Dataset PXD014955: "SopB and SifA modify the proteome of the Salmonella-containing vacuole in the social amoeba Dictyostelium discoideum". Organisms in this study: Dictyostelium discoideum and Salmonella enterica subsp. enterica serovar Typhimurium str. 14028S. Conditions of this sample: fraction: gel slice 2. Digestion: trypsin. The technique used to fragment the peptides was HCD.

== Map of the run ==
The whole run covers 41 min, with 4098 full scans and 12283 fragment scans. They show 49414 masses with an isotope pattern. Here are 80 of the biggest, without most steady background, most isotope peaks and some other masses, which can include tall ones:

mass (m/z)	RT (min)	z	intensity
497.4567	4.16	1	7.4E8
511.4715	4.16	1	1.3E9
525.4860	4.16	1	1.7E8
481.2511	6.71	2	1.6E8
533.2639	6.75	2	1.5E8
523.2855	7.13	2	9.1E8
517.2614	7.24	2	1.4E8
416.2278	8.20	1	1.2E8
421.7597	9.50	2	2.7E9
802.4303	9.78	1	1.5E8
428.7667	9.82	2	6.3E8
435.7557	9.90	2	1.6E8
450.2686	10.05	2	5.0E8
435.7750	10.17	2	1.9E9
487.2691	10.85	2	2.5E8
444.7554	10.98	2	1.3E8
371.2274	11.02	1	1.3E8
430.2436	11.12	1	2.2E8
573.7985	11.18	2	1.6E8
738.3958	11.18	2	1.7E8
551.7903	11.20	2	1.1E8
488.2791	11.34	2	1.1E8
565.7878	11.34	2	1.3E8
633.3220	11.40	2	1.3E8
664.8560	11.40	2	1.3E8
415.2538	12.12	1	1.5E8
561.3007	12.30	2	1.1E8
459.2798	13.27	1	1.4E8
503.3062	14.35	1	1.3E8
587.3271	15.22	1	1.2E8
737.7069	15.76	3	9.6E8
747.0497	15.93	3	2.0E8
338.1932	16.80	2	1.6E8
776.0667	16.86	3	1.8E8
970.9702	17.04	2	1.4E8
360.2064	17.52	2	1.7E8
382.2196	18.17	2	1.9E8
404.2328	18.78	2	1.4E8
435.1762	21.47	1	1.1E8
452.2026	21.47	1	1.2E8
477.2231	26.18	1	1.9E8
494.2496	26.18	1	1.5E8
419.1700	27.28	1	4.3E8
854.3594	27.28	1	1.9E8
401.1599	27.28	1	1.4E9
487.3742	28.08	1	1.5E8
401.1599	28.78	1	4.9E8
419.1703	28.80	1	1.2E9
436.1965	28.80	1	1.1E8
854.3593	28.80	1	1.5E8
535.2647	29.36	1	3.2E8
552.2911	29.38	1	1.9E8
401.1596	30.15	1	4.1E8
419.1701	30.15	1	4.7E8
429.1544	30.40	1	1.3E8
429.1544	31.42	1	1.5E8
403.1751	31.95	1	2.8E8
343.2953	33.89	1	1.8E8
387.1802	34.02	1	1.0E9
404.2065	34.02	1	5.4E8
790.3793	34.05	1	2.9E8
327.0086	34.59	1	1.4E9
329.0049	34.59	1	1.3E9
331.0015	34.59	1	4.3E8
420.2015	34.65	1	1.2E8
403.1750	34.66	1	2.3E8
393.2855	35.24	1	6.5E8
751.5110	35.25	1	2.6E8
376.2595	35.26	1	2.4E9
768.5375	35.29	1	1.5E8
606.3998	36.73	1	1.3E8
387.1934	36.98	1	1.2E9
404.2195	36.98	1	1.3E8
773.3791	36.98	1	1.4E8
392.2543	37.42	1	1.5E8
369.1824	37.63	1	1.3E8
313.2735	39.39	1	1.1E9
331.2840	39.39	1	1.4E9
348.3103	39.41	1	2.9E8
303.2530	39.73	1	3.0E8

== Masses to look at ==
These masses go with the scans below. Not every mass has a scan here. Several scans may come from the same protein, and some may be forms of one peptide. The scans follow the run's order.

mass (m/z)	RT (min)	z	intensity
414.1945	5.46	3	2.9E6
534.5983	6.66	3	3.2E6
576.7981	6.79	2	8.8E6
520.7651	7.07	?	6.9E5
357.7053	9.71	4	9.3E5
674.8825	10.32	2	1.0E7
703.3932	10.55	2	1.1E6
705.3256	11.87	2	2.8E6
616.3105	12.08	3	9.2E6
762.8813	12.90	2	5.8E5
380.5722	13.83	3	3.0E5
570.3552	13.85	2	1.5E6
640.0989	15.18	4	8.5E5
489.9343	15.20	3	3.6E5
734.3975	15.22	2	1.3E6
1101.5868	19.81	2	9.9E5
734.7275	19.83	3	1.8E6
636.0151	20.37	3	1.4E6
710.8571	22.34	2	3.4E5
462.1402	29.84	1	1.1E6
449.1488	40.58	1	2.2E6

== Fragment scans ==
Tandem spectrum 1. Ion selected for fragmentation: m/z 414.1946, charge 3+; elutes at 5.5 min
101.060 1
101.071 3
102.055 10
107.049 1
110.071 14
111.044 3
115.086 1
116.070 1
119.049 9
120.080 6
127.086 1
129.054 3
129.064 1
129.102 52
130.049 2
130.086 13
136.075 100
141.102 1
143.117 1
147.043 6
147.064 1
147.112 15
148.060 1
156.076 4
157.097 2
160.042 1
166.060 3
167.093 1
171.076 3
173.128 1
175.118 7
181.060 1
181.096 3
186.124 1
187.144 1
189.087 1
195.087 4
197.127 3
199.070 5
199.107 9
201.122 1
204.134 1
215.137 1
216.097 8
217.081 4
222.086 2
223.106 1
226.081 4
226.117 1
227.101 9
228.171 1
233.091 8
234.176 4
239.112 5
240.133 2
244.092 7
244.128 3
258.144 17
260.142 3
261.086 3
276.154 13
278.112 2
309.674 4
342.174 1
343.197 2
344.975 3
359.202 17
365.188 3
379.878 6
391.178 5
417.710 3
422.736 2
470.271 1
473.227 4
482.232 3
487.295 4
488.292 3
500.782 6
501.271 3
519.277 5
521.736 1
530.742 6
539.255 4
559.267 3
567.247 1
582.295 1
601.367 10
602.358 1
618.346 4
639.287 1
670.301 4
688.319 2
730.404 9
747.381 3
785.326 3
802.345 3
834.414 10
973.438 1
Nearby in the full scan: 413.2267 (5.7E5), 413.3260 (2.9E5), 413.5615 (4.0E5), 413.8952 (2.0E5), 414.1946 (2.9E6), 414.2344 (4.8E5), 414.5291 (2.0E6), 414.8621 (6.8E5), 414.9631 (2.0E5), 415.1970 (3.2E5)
Peaks accounted for: E immonium = 102.055, y1-H2O = 129.102, y1-NH3 = 130.086, Y immonium = 136.075, y1 = 147.112, internal ES-CO = 189.087, internal ES-H2O = 199.070, internal NE-CO = 216.097, internal ES = 217.081, internal NE-H2O = 226.081, internal VK = 228.171, internal NE = 244.092, internal KD = 244.128, y2-H2O = 258.144, y4²⁺ = 260.142, b2-NH3 = 261.086, y2 = 276.154, b2 = 278.112, y5²⁺ = 309.674, internal VKD = 343.197, y6-H2O²⁺ = 365.188, y3 = 391.178, y7²⁺ = 417.710, y8-H2O²⁺ = 473.227, y8²⁺ = 482.232, y4-H2O = 501.271, y4 = 519.277, y9-NH3²⁺ = 530.742, y9²⁺ = 539.255, y5 = 618.346, y6 = 747.381, y7 = 834.414
Best hit: YNESEVKDEK
Match probability: 0.99
From: Actin-binding protein F (abpF, Q54ET6)

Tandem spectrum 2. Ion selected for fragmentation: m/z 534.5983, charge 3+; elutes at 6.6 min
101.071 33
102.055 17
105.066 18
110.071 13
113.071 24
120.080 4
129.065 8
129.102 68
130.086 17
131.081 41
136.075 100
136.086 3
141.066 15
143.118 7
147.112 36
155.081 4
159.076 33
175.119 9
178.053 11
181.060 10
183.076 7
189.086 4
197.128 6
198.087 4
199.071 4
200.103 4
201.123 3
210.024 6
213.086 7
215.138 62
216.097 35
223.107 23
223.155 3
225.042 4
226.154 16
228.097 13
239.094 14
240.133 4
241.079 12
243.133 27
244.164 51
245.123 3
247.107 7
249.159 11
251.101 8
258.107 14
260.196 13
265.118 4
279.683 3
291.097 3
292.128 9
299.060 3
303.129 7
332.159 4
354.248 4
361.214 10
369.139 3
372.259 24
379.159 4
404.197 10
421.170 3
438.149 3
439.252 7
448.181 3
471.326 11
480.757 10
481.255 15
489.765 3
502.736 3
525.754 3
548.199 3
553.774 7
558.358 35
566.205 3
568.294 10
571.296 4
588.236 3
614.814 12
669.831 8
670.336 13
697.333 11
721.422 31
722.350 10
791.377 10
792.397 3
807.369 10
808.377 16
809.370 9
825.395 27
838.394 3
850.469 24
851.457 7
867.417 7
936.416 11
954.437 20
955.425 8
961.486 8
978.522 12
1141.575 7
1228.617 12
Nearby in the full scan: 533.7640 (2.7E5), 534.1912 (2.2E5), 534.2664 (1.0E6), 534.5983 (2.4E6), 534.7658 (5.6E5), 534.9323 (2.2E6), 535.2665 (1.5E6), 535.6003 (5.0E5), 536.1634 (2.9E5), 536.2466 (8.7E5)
Peaks accounted for: Q immonium = 101.071, E immonium = 102.055, y1-H2O = 129.102, y1-NH3 = 130.086, a2 = 131.081, Y immonium = 136.075, b2-H2O = 141.066, y1 = 147.112, b2 = 159.076, internal TS = 189.086, internal SQ-H2O = 198.087, internal SQ = 216.097, internal SY-CO = 223.107, y2-H2O = 226.154, b3-H2O = 228.097, y2 = 244.164, internal SY = 251.101, internal QE = 258.107, y5²⁺ = 279.683, internal YQ = 292.128, internal SQS = 303.129, y3-H2O = 354.248, y6²⁺ = 361.214, y3 = 372.259, internal QSY = 379.159, internal YQE = 421.170, y4 = 471.326, y8-H2O²⁺ = 480.757, y8-NH3²⁺ = 481.255, y8²⁺ = 489.765, y5 = 558.358, y9²⁺ = 571.296, y10²⁺ = 614.814, y11-H2O²⁺ = 669.831, y6 = 721.422, y12²⁺ = 722.350, y7 = 850.469, y8 = 978.522, y9 = 1141.575, y10 = 1228.617
Best hit: GTSQSYQEYSVKPK
Match probability: 0.99
From: Actin-binding protein F (abpF, Q54ET6)

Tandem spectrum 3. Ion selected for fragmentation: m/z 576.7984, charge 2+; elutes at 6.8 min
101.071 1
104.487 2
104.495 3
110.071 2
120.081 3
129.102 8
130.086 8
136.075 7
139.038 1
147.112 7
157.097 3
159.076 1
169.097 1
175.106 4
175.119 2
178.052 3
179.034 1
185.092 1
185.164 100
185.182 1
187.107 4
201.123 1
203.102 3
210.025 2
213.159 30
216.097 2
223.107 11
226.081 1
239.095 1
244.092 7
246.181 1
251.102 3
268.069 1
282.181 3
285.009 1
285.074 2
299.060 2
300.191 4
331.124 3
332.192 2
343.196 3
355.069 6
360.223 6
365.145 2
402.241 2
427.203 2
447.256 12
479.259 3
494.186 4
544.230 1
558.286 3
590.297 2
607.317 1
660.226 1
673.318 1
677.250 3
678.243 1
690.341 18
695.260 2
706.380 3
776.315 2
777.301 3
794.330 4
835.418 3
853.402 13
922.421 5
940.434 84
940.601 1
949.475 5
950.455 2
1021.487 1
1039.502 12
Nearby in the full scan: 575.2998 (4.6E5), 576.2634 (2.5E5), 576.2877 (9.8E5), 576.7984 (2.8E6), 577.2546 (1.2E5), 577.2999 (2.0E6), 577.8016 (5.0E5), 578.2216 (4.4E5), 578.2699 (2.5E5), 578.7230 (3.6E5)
Peaks accounted for: y1-H2O = 129.102, y1-NH3 = 130.086, Y immonium = 136.075, y1 = 147.112, internal VS-H2O = 169.097, a2 = 185.164, internal VS = 187.107, b2 = 213.159, internal NE-CO = 216.097, internal SY-CO = 223.107, internal NE-H2O = 226.081, internal NE = 244.092, y2 = 246.181, internal SY = 251.102, b3-H2O = 282.181, b3 = 300.191, internal NES = 331.124, y3-NH3 = 343.196, y3 = 360.223, internal SYN = 365.145, y7²⁺ = 427.203, y4 = 447.256, internal SYNE = 494.186, y5-H2O = 558.286, y6-NH3 = 673.318, y6 = 690.341, y7 = 853.402, y8-H2O = 922.421, y8 = 940.434, y9-H2O = 1021.487, y9 = 1039.502
Best hit: IVSYNESNVK
Match probability: 0.99
From: Actin-binding protein F (abpF, Q54ET6)

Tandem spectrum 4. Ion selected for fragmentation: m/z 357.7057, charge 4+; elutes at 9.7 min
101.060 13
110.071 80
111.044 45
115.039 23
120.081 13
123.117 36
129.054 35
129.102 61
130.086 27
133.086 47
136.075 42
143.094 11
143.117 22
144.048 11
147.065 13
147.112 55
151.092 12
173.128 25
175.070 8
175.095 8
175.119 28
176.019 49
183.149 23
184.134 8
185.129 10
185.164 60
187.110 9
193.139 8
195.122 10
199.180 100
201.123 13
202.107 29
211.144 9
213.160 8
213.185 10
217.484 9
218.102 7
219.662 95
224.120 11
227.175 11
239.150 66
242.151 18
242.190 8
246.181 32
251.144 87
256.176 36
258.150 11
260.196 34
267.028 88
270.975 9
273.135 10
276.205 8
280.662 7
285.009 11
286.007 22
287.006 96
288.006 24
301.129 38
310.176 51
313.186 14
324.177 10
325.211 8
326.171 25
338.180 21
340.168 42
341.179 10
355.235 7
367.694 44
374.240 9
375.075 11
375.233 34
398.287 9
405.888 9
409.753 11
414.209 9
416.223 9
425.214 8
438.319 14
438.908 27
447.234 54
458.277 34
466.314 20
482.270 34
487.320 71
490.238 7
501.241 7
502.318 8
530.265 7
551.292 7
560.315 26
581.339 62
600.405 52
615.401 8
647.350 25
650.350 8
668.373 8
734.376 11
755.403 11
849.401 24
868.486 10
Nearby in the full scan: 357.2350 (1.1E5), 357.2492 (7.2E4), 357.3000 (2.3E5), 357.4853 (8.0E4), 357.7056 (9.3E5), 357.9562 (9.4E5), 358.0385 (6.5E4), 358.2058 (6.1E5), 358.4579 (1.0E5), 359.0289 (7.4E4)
Peaks accounted for: H immonium = 110.071, y1-H2O = 129.102, y1-NH3 = 130.086, Y immonium = 136.075, y1 = 147.112, a2 = 185.164, b2 = 213.160, y3²⁺ = 224.120, y4²⁺ = 280.662, y2 = 310.176, y5²⁺ = 324.177, internal PLD = 326.171, internal SLH = 338.180, y6²⁺ = 367.694, y10³⁺ = 405.888, internal LHY = 414.209, internal SSLH = 425.214, a4 = 438.319, y11³⁺ = 438.908, y3 = 447.234, b4 = 466.314, internal RPLD = 482.270, internal SLHY = 501.241, y4 = 560.315, y5 = 647.350, y6 = 734.376, y7 = 849.401, b8 = 868.486
Best hit: LVRPLDSSLHYK
Match probability: 0.99
From: Actin-binding protein F (abpF, Q54ET6)

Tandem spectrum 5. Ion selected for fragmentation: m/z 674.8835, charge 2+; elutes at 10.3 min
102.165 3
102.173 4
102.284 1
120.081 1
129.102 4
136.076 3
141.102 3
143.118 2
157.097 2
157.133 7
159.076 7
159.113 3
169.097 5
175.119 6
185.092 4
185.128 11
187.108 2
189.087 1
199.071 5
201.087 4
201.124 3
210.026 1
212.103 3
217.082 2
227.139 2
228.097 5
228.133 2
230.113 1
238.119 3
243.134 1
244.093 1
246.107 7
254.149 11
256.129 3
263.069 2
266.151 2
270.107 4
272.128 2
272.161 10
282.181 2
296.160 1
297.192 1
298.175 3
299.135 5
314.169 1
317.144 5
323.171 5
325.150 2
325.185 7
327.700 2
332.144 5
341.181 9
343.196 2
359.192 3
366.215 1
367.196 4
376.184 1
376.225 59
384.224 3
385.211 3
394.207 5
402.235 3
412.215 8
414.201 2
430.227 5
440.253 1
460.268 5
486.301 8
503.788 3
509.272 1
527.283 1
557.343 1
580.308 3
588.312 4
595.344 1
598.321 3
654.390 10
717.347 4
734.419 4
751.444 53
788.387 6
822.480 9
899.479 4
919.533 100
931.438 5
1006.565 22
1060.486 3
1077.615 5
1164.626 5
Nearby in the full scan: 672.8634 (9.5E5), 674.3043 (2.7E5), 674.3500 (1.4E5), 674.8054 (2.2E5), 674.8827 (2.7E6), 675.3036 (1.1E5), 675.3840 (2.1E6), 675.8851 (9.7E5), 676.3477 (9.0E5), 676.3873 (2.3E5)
Peaks accounted for: internal PA-CO = 141.102, internal SP-CO = 157.097, a2 = 157.133, internal AS = 159.076, internal PA = 169.097, y1 = 175.119, internal SP = 185.092, b2 = 185.128, internal ASA-H2O = 212.103, internal SAS-H2O = 228.097, internal ASA = 230.113, internal ASP-H2O = 238.119, internal SAS = 246.107, b3-H2O = 254.149, internal ASP = 256.129, internal PAP = 266.151, b3 = 272.161, internal API = 282.181, internal ASAS = 317.144, b4-H2O = 325.185, b4 = 343.196, y7²⁺ = 376.225, a5 = 402.235, b5-H2O = 412.215, b5 = 430.227, y9²⁺ = 460.268, y4 = 486.301, y10²⁺ = 503.788, b6-H2O = 509.272, b6 = 527.283, y5 = 557.343, b7-H2O = 580.308, b7 = 598.321, y6 = 654.390, y7-NH3 = 734.419, y7 = 751.444, y8 = 822.480, y9 = 919.533, y10 = 1006.565, y11 = 1077.615, y12 = 1164.626
Best hit: LASASPAPPAPITR
Match probability: 0.99
From: Actin-binding protein F (abpF, Q54ET6)

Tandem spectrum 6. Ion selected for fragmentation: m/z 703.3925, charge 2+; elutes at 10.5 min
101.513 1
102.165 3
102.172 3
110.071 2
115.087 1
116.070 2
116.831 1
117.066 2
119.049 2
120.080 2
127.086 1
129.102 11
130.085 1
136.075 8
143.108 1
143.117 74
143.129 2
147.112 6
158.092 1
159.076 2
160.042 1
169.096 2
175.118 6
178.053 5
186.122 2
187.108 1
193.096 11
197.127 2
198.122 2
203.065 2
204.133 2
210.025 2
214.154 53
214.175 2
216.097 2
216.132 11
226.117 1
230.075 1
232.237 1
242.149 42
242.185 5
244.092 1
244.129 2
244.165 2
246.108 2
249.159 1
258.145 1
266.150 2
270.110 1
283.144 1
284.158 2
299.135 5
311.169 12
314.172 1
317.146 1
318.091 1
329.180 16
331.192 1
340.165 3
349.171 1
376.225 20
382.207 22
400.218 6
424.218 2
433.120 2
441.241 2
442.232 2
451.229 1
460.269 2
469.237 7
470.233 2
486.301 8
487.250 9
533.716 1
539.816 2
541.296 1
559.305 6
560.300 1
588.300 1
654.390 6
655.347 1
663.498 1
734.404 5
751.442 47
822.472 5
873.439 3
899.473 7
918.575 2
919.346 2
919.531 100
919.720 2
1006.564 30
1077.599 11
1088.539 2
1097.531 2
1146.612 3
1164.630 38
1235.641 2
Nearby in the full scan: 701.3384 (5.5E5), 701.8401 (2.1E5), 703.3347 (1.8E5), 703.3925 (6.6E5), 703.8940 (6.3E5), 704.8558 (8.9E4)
Against scan 5, the neutral mass is about 57.02 Da heavier. Recurring here: that scan's y7, y7²⁺, y8, y9, y9²⁺, y10, y11 and y12. Moved by the same mass: scan 5's b2 to 242.149, b3 to 329.180, b4 to 400.218, b5 to 487.250.
Peaks accounted for: a1 = 143.117, y1-NH3 = 158.092, internal AS = 159.076, internal PA = 169.096, y1 = 175.118, a2 = 214.154, b2 = 242.149, internal SAS = 246.108, internal PAP = 266.150, b3-H2O = 311.169, internal ASAS = 317.146, b3 = 329.180, y7²⁺ = 376.225, b4-H2O = 382.207, b4 = 400.218, y9²⁺ = 460.269, b5-H2O = 469.237, y4 = 486.301, b5 = 487.250, y6 = 654.390, y7 = 751.442, y8 = 822.472, y9 = 919.531, y10 = 1006.564, y11 = 1077.599, y12-H2O = 1146.612, y12 = 1164.630
Best hit: [+57.0215]-LASASPAPPAPITR
Match probability: 0.50
From: Actin-binding protein F (abpF, Q54ET6), if the peptide is right

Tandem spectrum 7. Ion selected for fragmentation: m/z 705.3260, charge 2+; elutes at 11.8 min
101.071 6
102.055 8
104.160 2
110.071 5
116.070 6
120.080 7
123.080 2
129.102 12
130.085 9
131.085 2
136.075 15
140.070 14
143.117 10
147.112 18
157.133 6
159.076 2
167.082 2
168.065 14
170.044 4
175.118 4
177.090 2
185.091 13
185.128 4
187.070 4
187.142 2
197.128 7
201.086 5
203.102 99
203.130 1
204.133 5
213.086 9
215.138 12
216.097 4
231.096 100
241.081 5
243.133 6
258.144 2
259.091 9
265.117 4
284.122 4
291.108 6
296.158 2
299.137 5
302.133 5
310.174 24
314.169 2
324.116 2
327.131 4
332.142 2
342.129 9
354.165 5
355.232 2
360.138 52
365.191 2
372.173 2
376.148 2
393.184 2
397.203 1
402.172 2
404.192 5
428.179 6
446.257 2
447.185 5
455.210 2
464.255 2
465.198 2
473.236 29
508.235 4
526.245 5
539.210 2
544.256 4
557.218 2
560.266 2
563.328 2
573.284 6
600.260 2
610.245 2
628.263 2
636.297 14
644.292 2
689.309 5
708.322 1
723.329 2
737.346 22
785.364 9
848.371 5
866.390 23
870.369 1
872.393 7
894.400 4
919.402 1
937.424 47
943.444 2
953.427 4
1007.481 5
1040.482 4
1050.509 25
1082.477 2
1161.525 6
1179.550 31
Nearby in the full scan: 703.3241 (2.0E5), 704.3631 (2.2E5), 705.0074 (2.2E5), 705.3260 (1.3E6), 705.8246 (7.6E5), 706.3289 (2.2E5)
Peaks accounted for: E immonium = 102.055, y1-H2O = 129.102, y1-NH3 = 130.085, Y immonium = 136.075, y1 = 147.112, internal LA-CO = 157.133, internal LA = 185.128, internal AE = 201.086, a2 = 203.102, b2-H2O = 213.086, internal EL-CO = 215.138, b2 = 231.096, internal EE-H2O = 241.081, internal EL = 243.133, internal EE = 259.091, internal TY = 265.117, internal AET-H2O = 284.122, internal ELA-H2O = 296.158, internal YY-CO = 299.137, internal AET = 302.133, y2 = 310.174, internal ELA = 314.169, internal YY = 327.131, a3 = 332.142, b3-H2O = 342.129, internal EEL-H2O = 354.165, b3 = 360.138, internal EEL = 372.173, internal TYY = 428.179, b4-H2O = 455.210, internal AETY = 465.198, y3 = 473.236, b5-H2O = 526.245, b5 = 544.256, internal ETYY = 557.218, y4 = 636.297, y5 = 737.346, y6-H2O = 848.371, y6 = 866.390, b8-H2O = 919.402, y8 = 1050.509, y9 = 1179.550
Best hit: TEELAETYYYK
Match probability: 0.99
From: Actin-binding protein F (abpF, Q54ET6)

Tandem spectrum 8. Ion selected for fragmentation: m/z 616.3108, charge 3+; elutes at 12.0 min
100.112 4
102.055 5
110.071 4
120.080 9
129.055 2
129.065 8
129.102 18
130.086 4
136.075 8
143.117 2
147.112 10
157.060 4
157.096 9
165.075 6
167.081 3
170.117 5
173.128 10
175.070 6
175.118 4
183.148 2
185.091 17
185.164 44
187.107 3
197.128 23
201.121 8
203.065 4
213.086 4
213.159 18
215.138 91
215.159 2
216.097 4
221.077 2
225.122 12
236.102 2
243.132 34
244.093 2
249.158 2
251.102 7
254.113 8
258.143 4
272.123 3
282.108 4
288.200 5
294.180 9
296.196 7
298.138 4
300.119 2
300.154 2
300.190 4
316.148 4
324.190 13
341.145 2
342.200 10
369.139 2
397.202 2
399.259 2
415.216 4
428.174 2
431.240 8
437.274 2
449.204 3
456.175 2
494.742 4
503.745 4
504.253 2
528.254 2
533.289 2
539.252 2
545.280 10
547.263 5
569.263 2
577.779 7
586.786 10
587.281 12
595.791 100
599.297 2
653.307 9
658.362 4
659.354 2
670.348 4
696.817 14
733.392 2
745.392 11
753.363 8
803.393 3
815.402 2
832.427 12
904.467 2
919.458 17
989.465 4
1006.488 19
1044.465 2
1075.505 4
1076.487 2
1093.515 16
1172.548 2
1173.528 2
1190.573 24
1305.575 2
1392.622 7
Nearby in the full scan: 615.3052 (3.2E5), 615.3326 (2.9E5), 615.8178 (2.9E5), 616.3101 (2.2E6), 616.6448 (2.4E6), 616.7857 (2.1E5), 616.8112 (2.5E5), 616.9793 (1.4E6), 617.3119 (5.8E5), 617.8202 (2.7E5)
Peaks accounted for: a1 = 102.055, H immonium = 110.071, F immonium = 120.080, y1-H2O = 129.102, y1-NH3 = 130.086, y1 = 147.112, internal SS-H2O = 157.060, internal PS-CO = 157.096, internal PS-H2O = 167.081, internal IS-CO = 173.128, internal SS = 175.070, internal PS = 185.091, internal IV-CO = 185.164, internal IS = 201.121, internal SD = 203.065, internal DP = 213.086, internal IV = 213.159, a2 = 215.138, b2-H2O = 225.122, b2 = 243.132, internal PSS-H2O = 254.113, internal PSS = 272.123, internal SDP-H2O = 282.108, y2 = 294.180, internal ISD-H2O = 298.138, internal SDP = 300.119, internal VIS = 300.190, internal ISD = 316.148, b3-H2O = 324.190, b3 = 342.200, internal VISD = 415.216, y3 = 431.240, b4-H2O = 437.274, y9-H2O²⁺ = 494.742, y9²⁺ = 503.745, y4-NH3 = 528.254, y4 = 545.280, y10²⁺ = 547.263, y11-H2O²⁺ = 586.786, y11-NH3²⁺ = 587.281, y11²⁺ = 595.791, y12²⁺ = 653.307, y5 = 658.362, y13²⁺ = 696.817, y6 = 745.392, y14²⁺ = 753.363, y7-NH3 = 815.402, y7 = 832.427, y8 = 919.458, y9-NH3 = 989.465, y9 = 1006.488, y10-H2O = 1075.505, y10-NH3 = 1076.487, y10 = 1093.515, y11-H2O = 1172.548, y11 = 1190.573, y13 = 1392.622
Best hit: EIVISDPSSSSSINHFK
Match probability: 0.99
From: Actin-binding protein F (abpF, Q54ET6)

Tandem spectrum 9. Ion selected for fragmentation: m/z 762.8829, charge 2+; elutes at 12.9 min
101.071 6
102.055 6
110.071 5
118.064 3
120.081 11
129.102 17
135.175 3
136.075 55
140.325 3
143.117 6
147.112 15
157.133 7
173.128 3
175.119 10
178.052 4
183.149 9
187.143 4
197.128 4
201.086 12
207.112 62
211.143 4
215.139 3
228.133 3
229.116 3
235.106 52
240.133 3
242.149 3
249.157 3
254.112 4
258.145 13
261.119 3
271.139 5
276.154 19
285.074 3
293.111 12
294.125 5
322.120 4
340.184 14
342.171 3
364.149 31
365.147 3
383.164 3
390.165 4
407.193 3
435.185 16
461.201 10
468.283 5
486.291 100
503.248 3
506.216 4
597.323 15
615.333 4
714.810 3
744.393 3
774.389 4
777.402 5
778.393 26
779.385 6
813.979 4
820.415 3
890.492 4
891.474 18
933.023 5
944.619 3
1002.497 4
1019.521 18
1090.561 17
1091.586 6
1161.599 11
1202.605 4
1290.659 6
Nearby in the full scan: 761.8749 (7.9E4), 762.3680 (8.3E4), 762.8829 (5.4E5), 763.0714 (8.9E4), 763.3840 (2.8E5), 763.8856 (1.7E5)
Peaks accounted for: Q immonium = 101.071, E immonium = 102.055, y1-H2O = 129.102, Y immonium = 136.075, y1 = 147.112, internal PI-CO = 183.149, internal EA = 201.086, a2 = 207.112, internal PI = 211.143, b2 = 235.106, internal QI = 242.149, y2-H2O = 258.145, internal AAQ = 271.139, y2 = 276.154, internal YE = 293.111, internal Q[+0.9840]PI = 340.184, b3 = 364.149, internal YQ[+0.9840]P = 390.165, a4 = 407.193, b4 = 435.185, y4-H2O = 468.283, y4 = 486.291, internal IYQ[+0.9840]P = 503.248, b5 = 506.216, y5-H2O = 597.323, y5 = 615.333, y6 = 778.393, y7 = 891.474, y8-NH3 = 1002.497, y9 = 1090.561, y10 = 1161.599, y11 = 1290.659
Best hit: AYEAAQIYQ[+0.9840]PIEK
Match probability: 0.99
From: Actin-binding protein F (abpF, Q54ET6)

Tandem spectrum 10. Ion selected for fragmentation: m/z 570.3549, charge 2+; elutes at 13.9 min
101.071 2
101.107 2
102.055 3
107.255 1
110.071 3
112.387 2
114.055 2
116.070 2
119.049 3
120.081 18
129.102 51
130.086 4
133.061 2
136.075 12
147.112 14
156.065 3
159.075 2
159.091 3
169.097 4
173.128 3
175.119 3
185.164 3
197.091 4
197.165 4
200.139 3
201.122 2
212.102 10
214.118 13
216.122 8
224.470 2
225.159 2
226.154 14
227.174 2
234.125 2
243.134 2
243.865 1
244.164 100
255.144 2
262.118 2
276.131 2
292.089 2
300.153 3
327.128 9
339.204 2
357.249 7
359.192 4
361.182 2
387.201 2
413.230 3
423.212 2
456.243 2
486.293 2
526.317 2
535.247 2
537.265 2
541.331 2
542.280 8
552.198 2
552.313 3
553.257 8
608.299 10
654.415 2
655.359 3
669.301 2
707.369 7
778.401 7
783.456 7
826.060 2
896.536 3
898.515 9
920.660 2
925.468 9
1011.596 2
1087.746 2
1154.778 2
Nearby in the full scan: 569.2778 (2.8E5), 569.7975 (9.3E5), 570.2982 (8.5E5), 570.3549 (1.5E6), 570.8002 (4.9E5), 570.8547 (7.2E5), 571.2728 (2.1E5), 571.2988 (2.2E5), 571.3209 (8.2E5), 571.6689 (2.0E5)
Peaks accounted for: a1 = 101.107, E immonium = 102.055, y1-H2O = 129.102, y1-NH3 = 130.086, y1 = 147.112, b2-NH3 = 225.159, y2-H2O = 226.154, y2 = 244.164, internal LDA = 300.153, b3-H2O = 339.204, y3 = 357.249, y4 = 486.293, b5 = 541.331, b6 = 654.415, b7 = 783.456, b8 = 896.536, y8 = 898.515, y9 = 1011.596
Best hit: KLDALLEIPK
Match probability: 0.99
From: Actin-binding protein F (abpF, Q54ET6)
Likely co-fragmented peptide: VNFAVANFEK (2+, m/z 569.80): b2 = 214.118, b3 = 361.182, y4 = 537.265, y5 = 608.299, y6 = 707.369, y7 = 778.401, y8 = 925.468

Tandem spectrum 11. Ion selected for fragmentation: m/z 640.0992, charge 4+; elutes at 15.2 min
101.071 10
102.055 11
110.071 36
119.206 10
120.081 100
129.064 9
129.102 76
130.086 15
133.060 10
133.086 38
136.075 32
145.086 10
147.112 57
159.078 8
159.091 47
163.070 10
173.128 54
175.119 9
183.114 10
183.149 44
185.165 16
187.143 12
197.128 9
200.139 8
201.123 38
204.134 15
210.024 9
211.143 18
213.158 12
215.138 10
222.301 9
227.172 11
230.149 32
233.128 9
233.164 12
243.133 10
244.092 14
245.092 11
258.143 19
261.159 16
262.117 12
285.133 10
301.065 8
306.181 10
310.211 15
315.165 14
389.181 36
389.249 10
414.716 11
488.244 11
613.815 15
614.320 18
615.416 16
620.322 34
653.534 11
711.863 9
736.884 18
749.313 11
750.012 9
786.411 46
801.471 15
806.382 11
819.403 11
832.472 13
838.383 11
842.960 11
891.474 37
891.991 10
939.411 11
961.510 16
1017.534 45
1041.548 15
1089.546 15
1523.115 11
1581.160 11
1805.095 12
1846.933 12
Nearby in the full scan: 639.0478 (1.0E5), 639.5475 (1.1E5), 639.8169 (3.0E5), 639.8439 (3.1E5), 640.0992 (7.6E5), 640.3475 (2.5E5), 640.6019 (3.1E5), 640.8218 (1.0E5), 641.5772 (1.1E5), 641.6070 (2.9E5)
Peaks accounted for: Q immonium = 101.071, E immonium = 102.055, H immonium = 110.071, F immonium = 120.081, y1-H2O = 129.102, y1-NH3 = 130.086, y1 = 147.112, a2 = 173.128, b2-H2O = 183.114, b2 = 201.123, y2-H2O = 258.143, internal PIV = 310.211, y11²⁺ = 613.815, y11²⁺ 13C = 614.320, y6 = 620.322, y13²⁺ = 736.884, y14²⁺ = 786.411, y8 = 832.472, y15²⁺ = 842.960, y16²⁺ = 891.474, y9 = 961.510
Best hit: LSM[+15.9949]KPTTPIVVFHQELVSGSIEK with an M+1 precursor
Match probability: 0.90
From: Actin-binding protein F (abpF, Q54ET6)

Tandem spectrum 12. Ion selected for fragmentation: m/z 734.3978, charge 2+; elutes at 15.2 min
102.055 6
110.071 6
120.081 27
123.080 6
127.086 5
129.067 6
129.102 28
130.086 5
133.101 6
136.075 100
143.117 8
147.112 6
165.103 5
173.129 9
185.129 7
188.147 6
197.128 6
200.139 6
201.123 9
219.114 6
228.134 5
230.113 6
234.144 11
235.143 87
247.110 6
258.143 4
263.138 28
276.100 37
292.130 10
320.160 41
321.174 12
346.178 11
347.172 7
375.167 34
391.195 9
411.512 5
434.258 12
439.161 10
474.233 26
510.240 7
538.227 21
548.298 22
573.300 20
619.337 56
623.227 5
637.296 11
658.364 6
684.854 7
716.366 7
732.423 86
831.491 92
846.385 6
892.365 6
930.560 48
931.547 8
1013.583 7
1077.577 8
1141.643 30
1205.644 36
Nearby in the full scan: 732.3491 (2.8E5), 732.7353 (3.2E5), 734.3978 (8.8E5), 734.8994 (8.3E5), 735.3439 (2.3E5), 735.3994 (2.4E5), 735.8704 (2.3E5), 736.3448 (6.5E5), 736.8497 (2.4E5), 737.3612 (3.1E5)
Peaks accounted for: y1-H2O = 129.102, y1-NH3 = 130.086, Y immonium = 136.075, y1 = 147.112, internal LS-CO = 173.129, internal IA = 185.129, internal NL-CO = 200.139, internal LS = 201.123, internal M[+15.9949]V-CO = 219.114, internal NL = 228.134, y2 = 234.144, a2 = 235.143, internal M[+15.9949]V = 247.110, b2 = 263.138, internal GAM[+15.9949] = 276.100, internal YGA = 292.130, b3 = 320.160, y3 = 321.174, internal M[+15.9949]VV = 346.178, internal GAM[+15.9949]V = 375.167, b4 = 391.195, y4 = 434.258, internal YGAM[+15.9949] = 439.161, b5-CH4SO = 474.233, b5 = 538.227, y5 = 548.298, b6-CH4SO = 573.300, y6 = 619.337, b6 = 637.296, y13²⁺ = 684.854, y7 = 732.423, y8 = 831.491, y9 = 930.560, y10 = 1077.577, y12-CH4SO = 1141.643, y12 = 1205.644
Best hit: VYGAM[+15.9949]VVIANLSSK
Match probability: 0.99
From: Actin-binding protein F (abpF, Q54ET6)

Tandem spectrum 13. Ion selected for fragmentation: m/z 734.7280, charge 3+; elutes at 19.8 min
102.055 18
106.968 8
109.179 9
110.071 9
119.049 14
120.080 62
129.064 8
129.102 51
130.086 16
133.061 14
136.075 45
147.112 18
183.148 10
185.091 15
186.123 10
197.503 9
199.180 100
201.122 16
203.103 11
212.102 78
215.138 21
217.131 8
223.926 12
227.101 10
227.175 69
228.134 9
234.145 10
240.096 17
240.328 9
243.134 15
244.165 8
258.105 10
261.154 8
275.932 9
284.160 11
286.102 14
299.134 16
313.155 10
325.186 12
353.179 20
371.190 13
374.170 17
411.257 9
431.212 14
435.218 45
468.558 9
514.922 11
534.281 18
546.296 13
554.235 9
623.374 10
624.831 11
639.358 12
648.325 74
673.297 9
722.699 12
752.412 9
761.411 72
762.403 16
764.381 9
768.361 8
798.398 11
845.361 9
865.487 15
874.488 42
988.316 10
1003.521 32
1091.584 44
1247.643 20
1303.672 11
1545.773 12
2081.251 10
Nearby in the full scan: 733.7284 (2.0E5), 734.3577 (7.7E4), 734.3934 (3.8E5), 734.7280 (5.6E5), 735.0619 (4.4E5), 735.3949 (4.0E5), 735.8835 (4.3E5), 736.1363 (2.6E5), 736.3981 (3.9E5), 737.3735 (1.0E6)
Peaks accounted for: E immonium = 102.055, F immonium = 120.080, y1-H2O = 129.102, y1-NH3 = 130.086, y1 = 147.112, a2 = 199.180, b2 = 227.175, y2 = 234.145, internal PNS = 299.134, internal PFE = 374.170, b4-H2O = 411.257, internal TTVE = 431.212, y4 = 435.218, y5 = 534.281, b6-H2O = 639.358, y6 = 648.325, y7 = 761.411, y14-H2O²⁺ = 764.381, y8 = 874.488, y9 = 1003.521, y11 = 1247.643, y14 = 1545.773
Best hit: LITTVEPNSPFEILNVNSSK
Match probability: 0.99
From: Actin-binding protein F (abpF, Q54ET6)

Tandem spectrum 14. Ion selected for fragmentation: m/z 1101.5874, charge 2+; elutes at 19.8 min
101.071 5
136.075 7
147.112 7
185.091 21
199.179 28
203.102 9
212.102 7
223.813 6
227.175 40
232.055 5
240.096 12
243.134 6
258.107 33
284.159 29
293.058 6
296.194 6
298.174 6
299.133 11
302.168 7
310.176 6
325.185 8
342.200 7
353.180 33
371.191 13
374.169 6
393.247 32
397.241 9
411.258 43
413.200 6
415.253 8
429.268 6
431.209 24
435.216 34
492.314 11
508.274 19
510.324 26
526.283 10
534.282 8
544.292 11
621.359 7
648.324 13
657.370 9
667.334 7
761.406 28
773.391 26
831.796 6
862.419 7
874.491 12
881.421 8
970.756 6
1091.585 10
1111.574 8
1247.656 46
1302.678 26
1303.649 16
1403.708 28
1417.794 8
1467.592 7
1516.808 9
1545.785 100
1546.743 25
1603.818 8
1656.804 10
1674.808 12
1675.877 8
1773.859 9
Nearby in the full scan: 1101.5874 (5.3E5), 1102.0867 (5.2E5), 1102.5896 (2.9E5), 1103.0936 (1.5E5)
Same neutral mass as scan 13, at another charge and at about the same time. Shared peaks include scan 13's y1, y4, y5, y6, y7, y8, y11 and y14.
Peaks accounted for: y1 = 147.112, internal SP = 185.091, a2 = 199.179, internal TT = 203.102, internal PN = 212.102, b2 = 227.175, internal TTV-H2O = 284.159, internal PNS = 299.133, internal TTV = 302.168, internal PFE = 374.169, b4-H2O = 411.258, internal ITTV = 415.253, b4 = 429.268, internal TTVE = 431.209, y4 = 435.216, b5-H2O = 510.324, y5 = 534.282, y6 = 648.324, b6 = 657.370, y7 = 761.406, y14²⁺ = 773.391, y8 = 874.491, y11 = 1247.656, y14 = 1545.785, y15-H2O = 1656.804, y15 = 1674.808, y16 = 1773.859
Best hit: LITTVEPNSPFEILNVNSSK
Match probability: 0.99
From: Actin-binding protein F (abpF, Q54ET6)

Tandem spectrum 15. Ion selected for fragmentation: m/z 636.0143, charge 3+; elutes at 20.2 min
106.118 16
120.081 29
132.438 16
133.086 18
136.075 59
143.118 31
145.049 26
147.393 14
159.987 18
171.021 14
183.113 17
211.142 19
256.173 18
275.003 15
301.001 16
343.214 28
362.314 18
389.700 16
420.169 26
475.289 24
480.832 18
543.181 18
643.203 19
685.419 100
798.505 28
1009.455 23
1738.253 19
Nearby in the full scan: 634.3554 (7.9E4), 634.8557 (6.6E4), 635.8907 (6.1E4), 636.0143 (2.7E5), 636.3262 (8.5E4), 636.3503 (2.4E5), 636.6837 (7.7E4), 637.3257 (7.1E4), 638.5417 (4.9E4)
Peaks accounted for: F immonium = 120.081, y6²⁺ = 343.214, y4 = 475.289, y6 = 685.419, y7 = 798.505, b8 = 1009.455
Best hit: DKEFFDQVVLPLVQTK
Match probability: 0.90
From: Actin-binding protein F (abpF, Q54ET6)

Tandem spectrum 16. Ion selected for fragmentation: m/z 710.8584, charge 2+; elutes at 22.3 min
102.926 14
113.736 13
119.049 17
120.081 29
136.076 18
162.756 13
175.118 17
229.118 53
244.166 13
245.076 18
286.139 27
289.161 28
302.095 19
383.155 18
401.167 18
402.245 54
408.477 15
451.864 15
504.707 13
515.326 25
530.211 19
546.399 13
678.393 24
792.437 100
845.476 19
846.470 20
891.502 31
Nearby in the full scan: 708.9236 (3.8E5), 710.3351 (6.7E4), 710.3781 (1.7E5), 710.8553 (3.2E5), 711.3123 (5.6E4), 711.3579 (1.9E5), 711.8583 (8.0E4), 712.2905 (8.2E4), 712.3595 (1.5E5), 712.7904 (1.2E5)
Peaks accounted for: Y immonium = 136.076, y1 = 175.118, b2 = 229.118, internal DE = 245.076, b3 = 286.139, y2 = 289.161, b4-H2O = 383.155, b4 = 401.167, y3 = 402.245, y4 = 515.326, b5 = 530.211, y5 = 678.393, y6 = 792.437, y7 = 891.502
Best hit: [+27.9949]-SLGDEVNYILNR
Match probability: 0.80
Also possible: S[+27.9949]LGDEVNYILNR, 0.10
From: Actin-binding protein F (abpF, Q54ET6)

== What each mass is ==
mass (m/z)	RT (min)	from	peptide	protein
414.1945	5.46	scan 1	YNESEVKDEK	abpF
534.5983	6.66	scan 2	GTSQSYQEYSVKPK	abpF
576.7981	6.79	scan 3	IVSYNESNVK	abpF
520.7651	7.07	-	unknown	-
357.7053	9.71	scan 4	LVRPLDSSLHYK	abpF
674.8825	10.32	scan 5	LASASPAPPAPITR	abpF
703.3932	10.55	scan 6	[+57.0215]-LASASPAPPAPITR (uncertain)	abpF, if the peptide is right
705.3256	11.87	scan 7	TEELAETYYYK	abpF
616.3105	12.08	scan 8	EIVISDPSSSSSINHFK	abpF
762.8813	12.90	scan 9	AYEAAQIYQ[+0.9840]PIEK	abpF
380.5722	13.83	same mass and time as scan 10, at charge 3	KLDALLEIPK	abpF
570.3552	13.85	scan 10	KLDALLEIPK	abpF
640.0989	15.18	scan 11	LSM[+15.9949]KPTTPIVVFHQELVSGSIEK with an M+1 precursor	abpF
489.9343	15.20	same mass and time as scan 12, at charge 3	VYGAM[+15.9949]VVIANLSSK	abpF
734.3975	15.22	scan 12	VYGAM[+15.9949]VVIANLSSK	abpF
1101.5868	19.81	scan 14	LITTVEPNSPFEILNVNSSK	abpF
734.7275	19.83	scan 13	LITTVEPNSPFEILNVNSSK	abpF
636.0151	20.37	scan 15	DKEFFDQVVLPLVQTK	abpF
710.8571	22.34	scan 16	[+27.9949]-SLGDEVNYILNR (site uncertain)	abpF
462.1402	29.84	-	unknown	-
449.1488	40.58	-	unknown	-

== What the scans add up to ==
- Scans 1, 2, 3, 4, 5, 7, 8, 9, 10, 11, 12, 13, 14, 15 and 16: 14 peptides of Actin-binding protein F (abpF, Q54ET6). These scans cover residues 960-969, 1019-1032, 1040-1051, 1091-1100, 1171-1187, 1191-1202, 1206-1225, 1284-1299, 1479-1516, 1588-1610, 1648-1661 and 1664-1673 of its 2364 residues. Scan 6 may belong here too.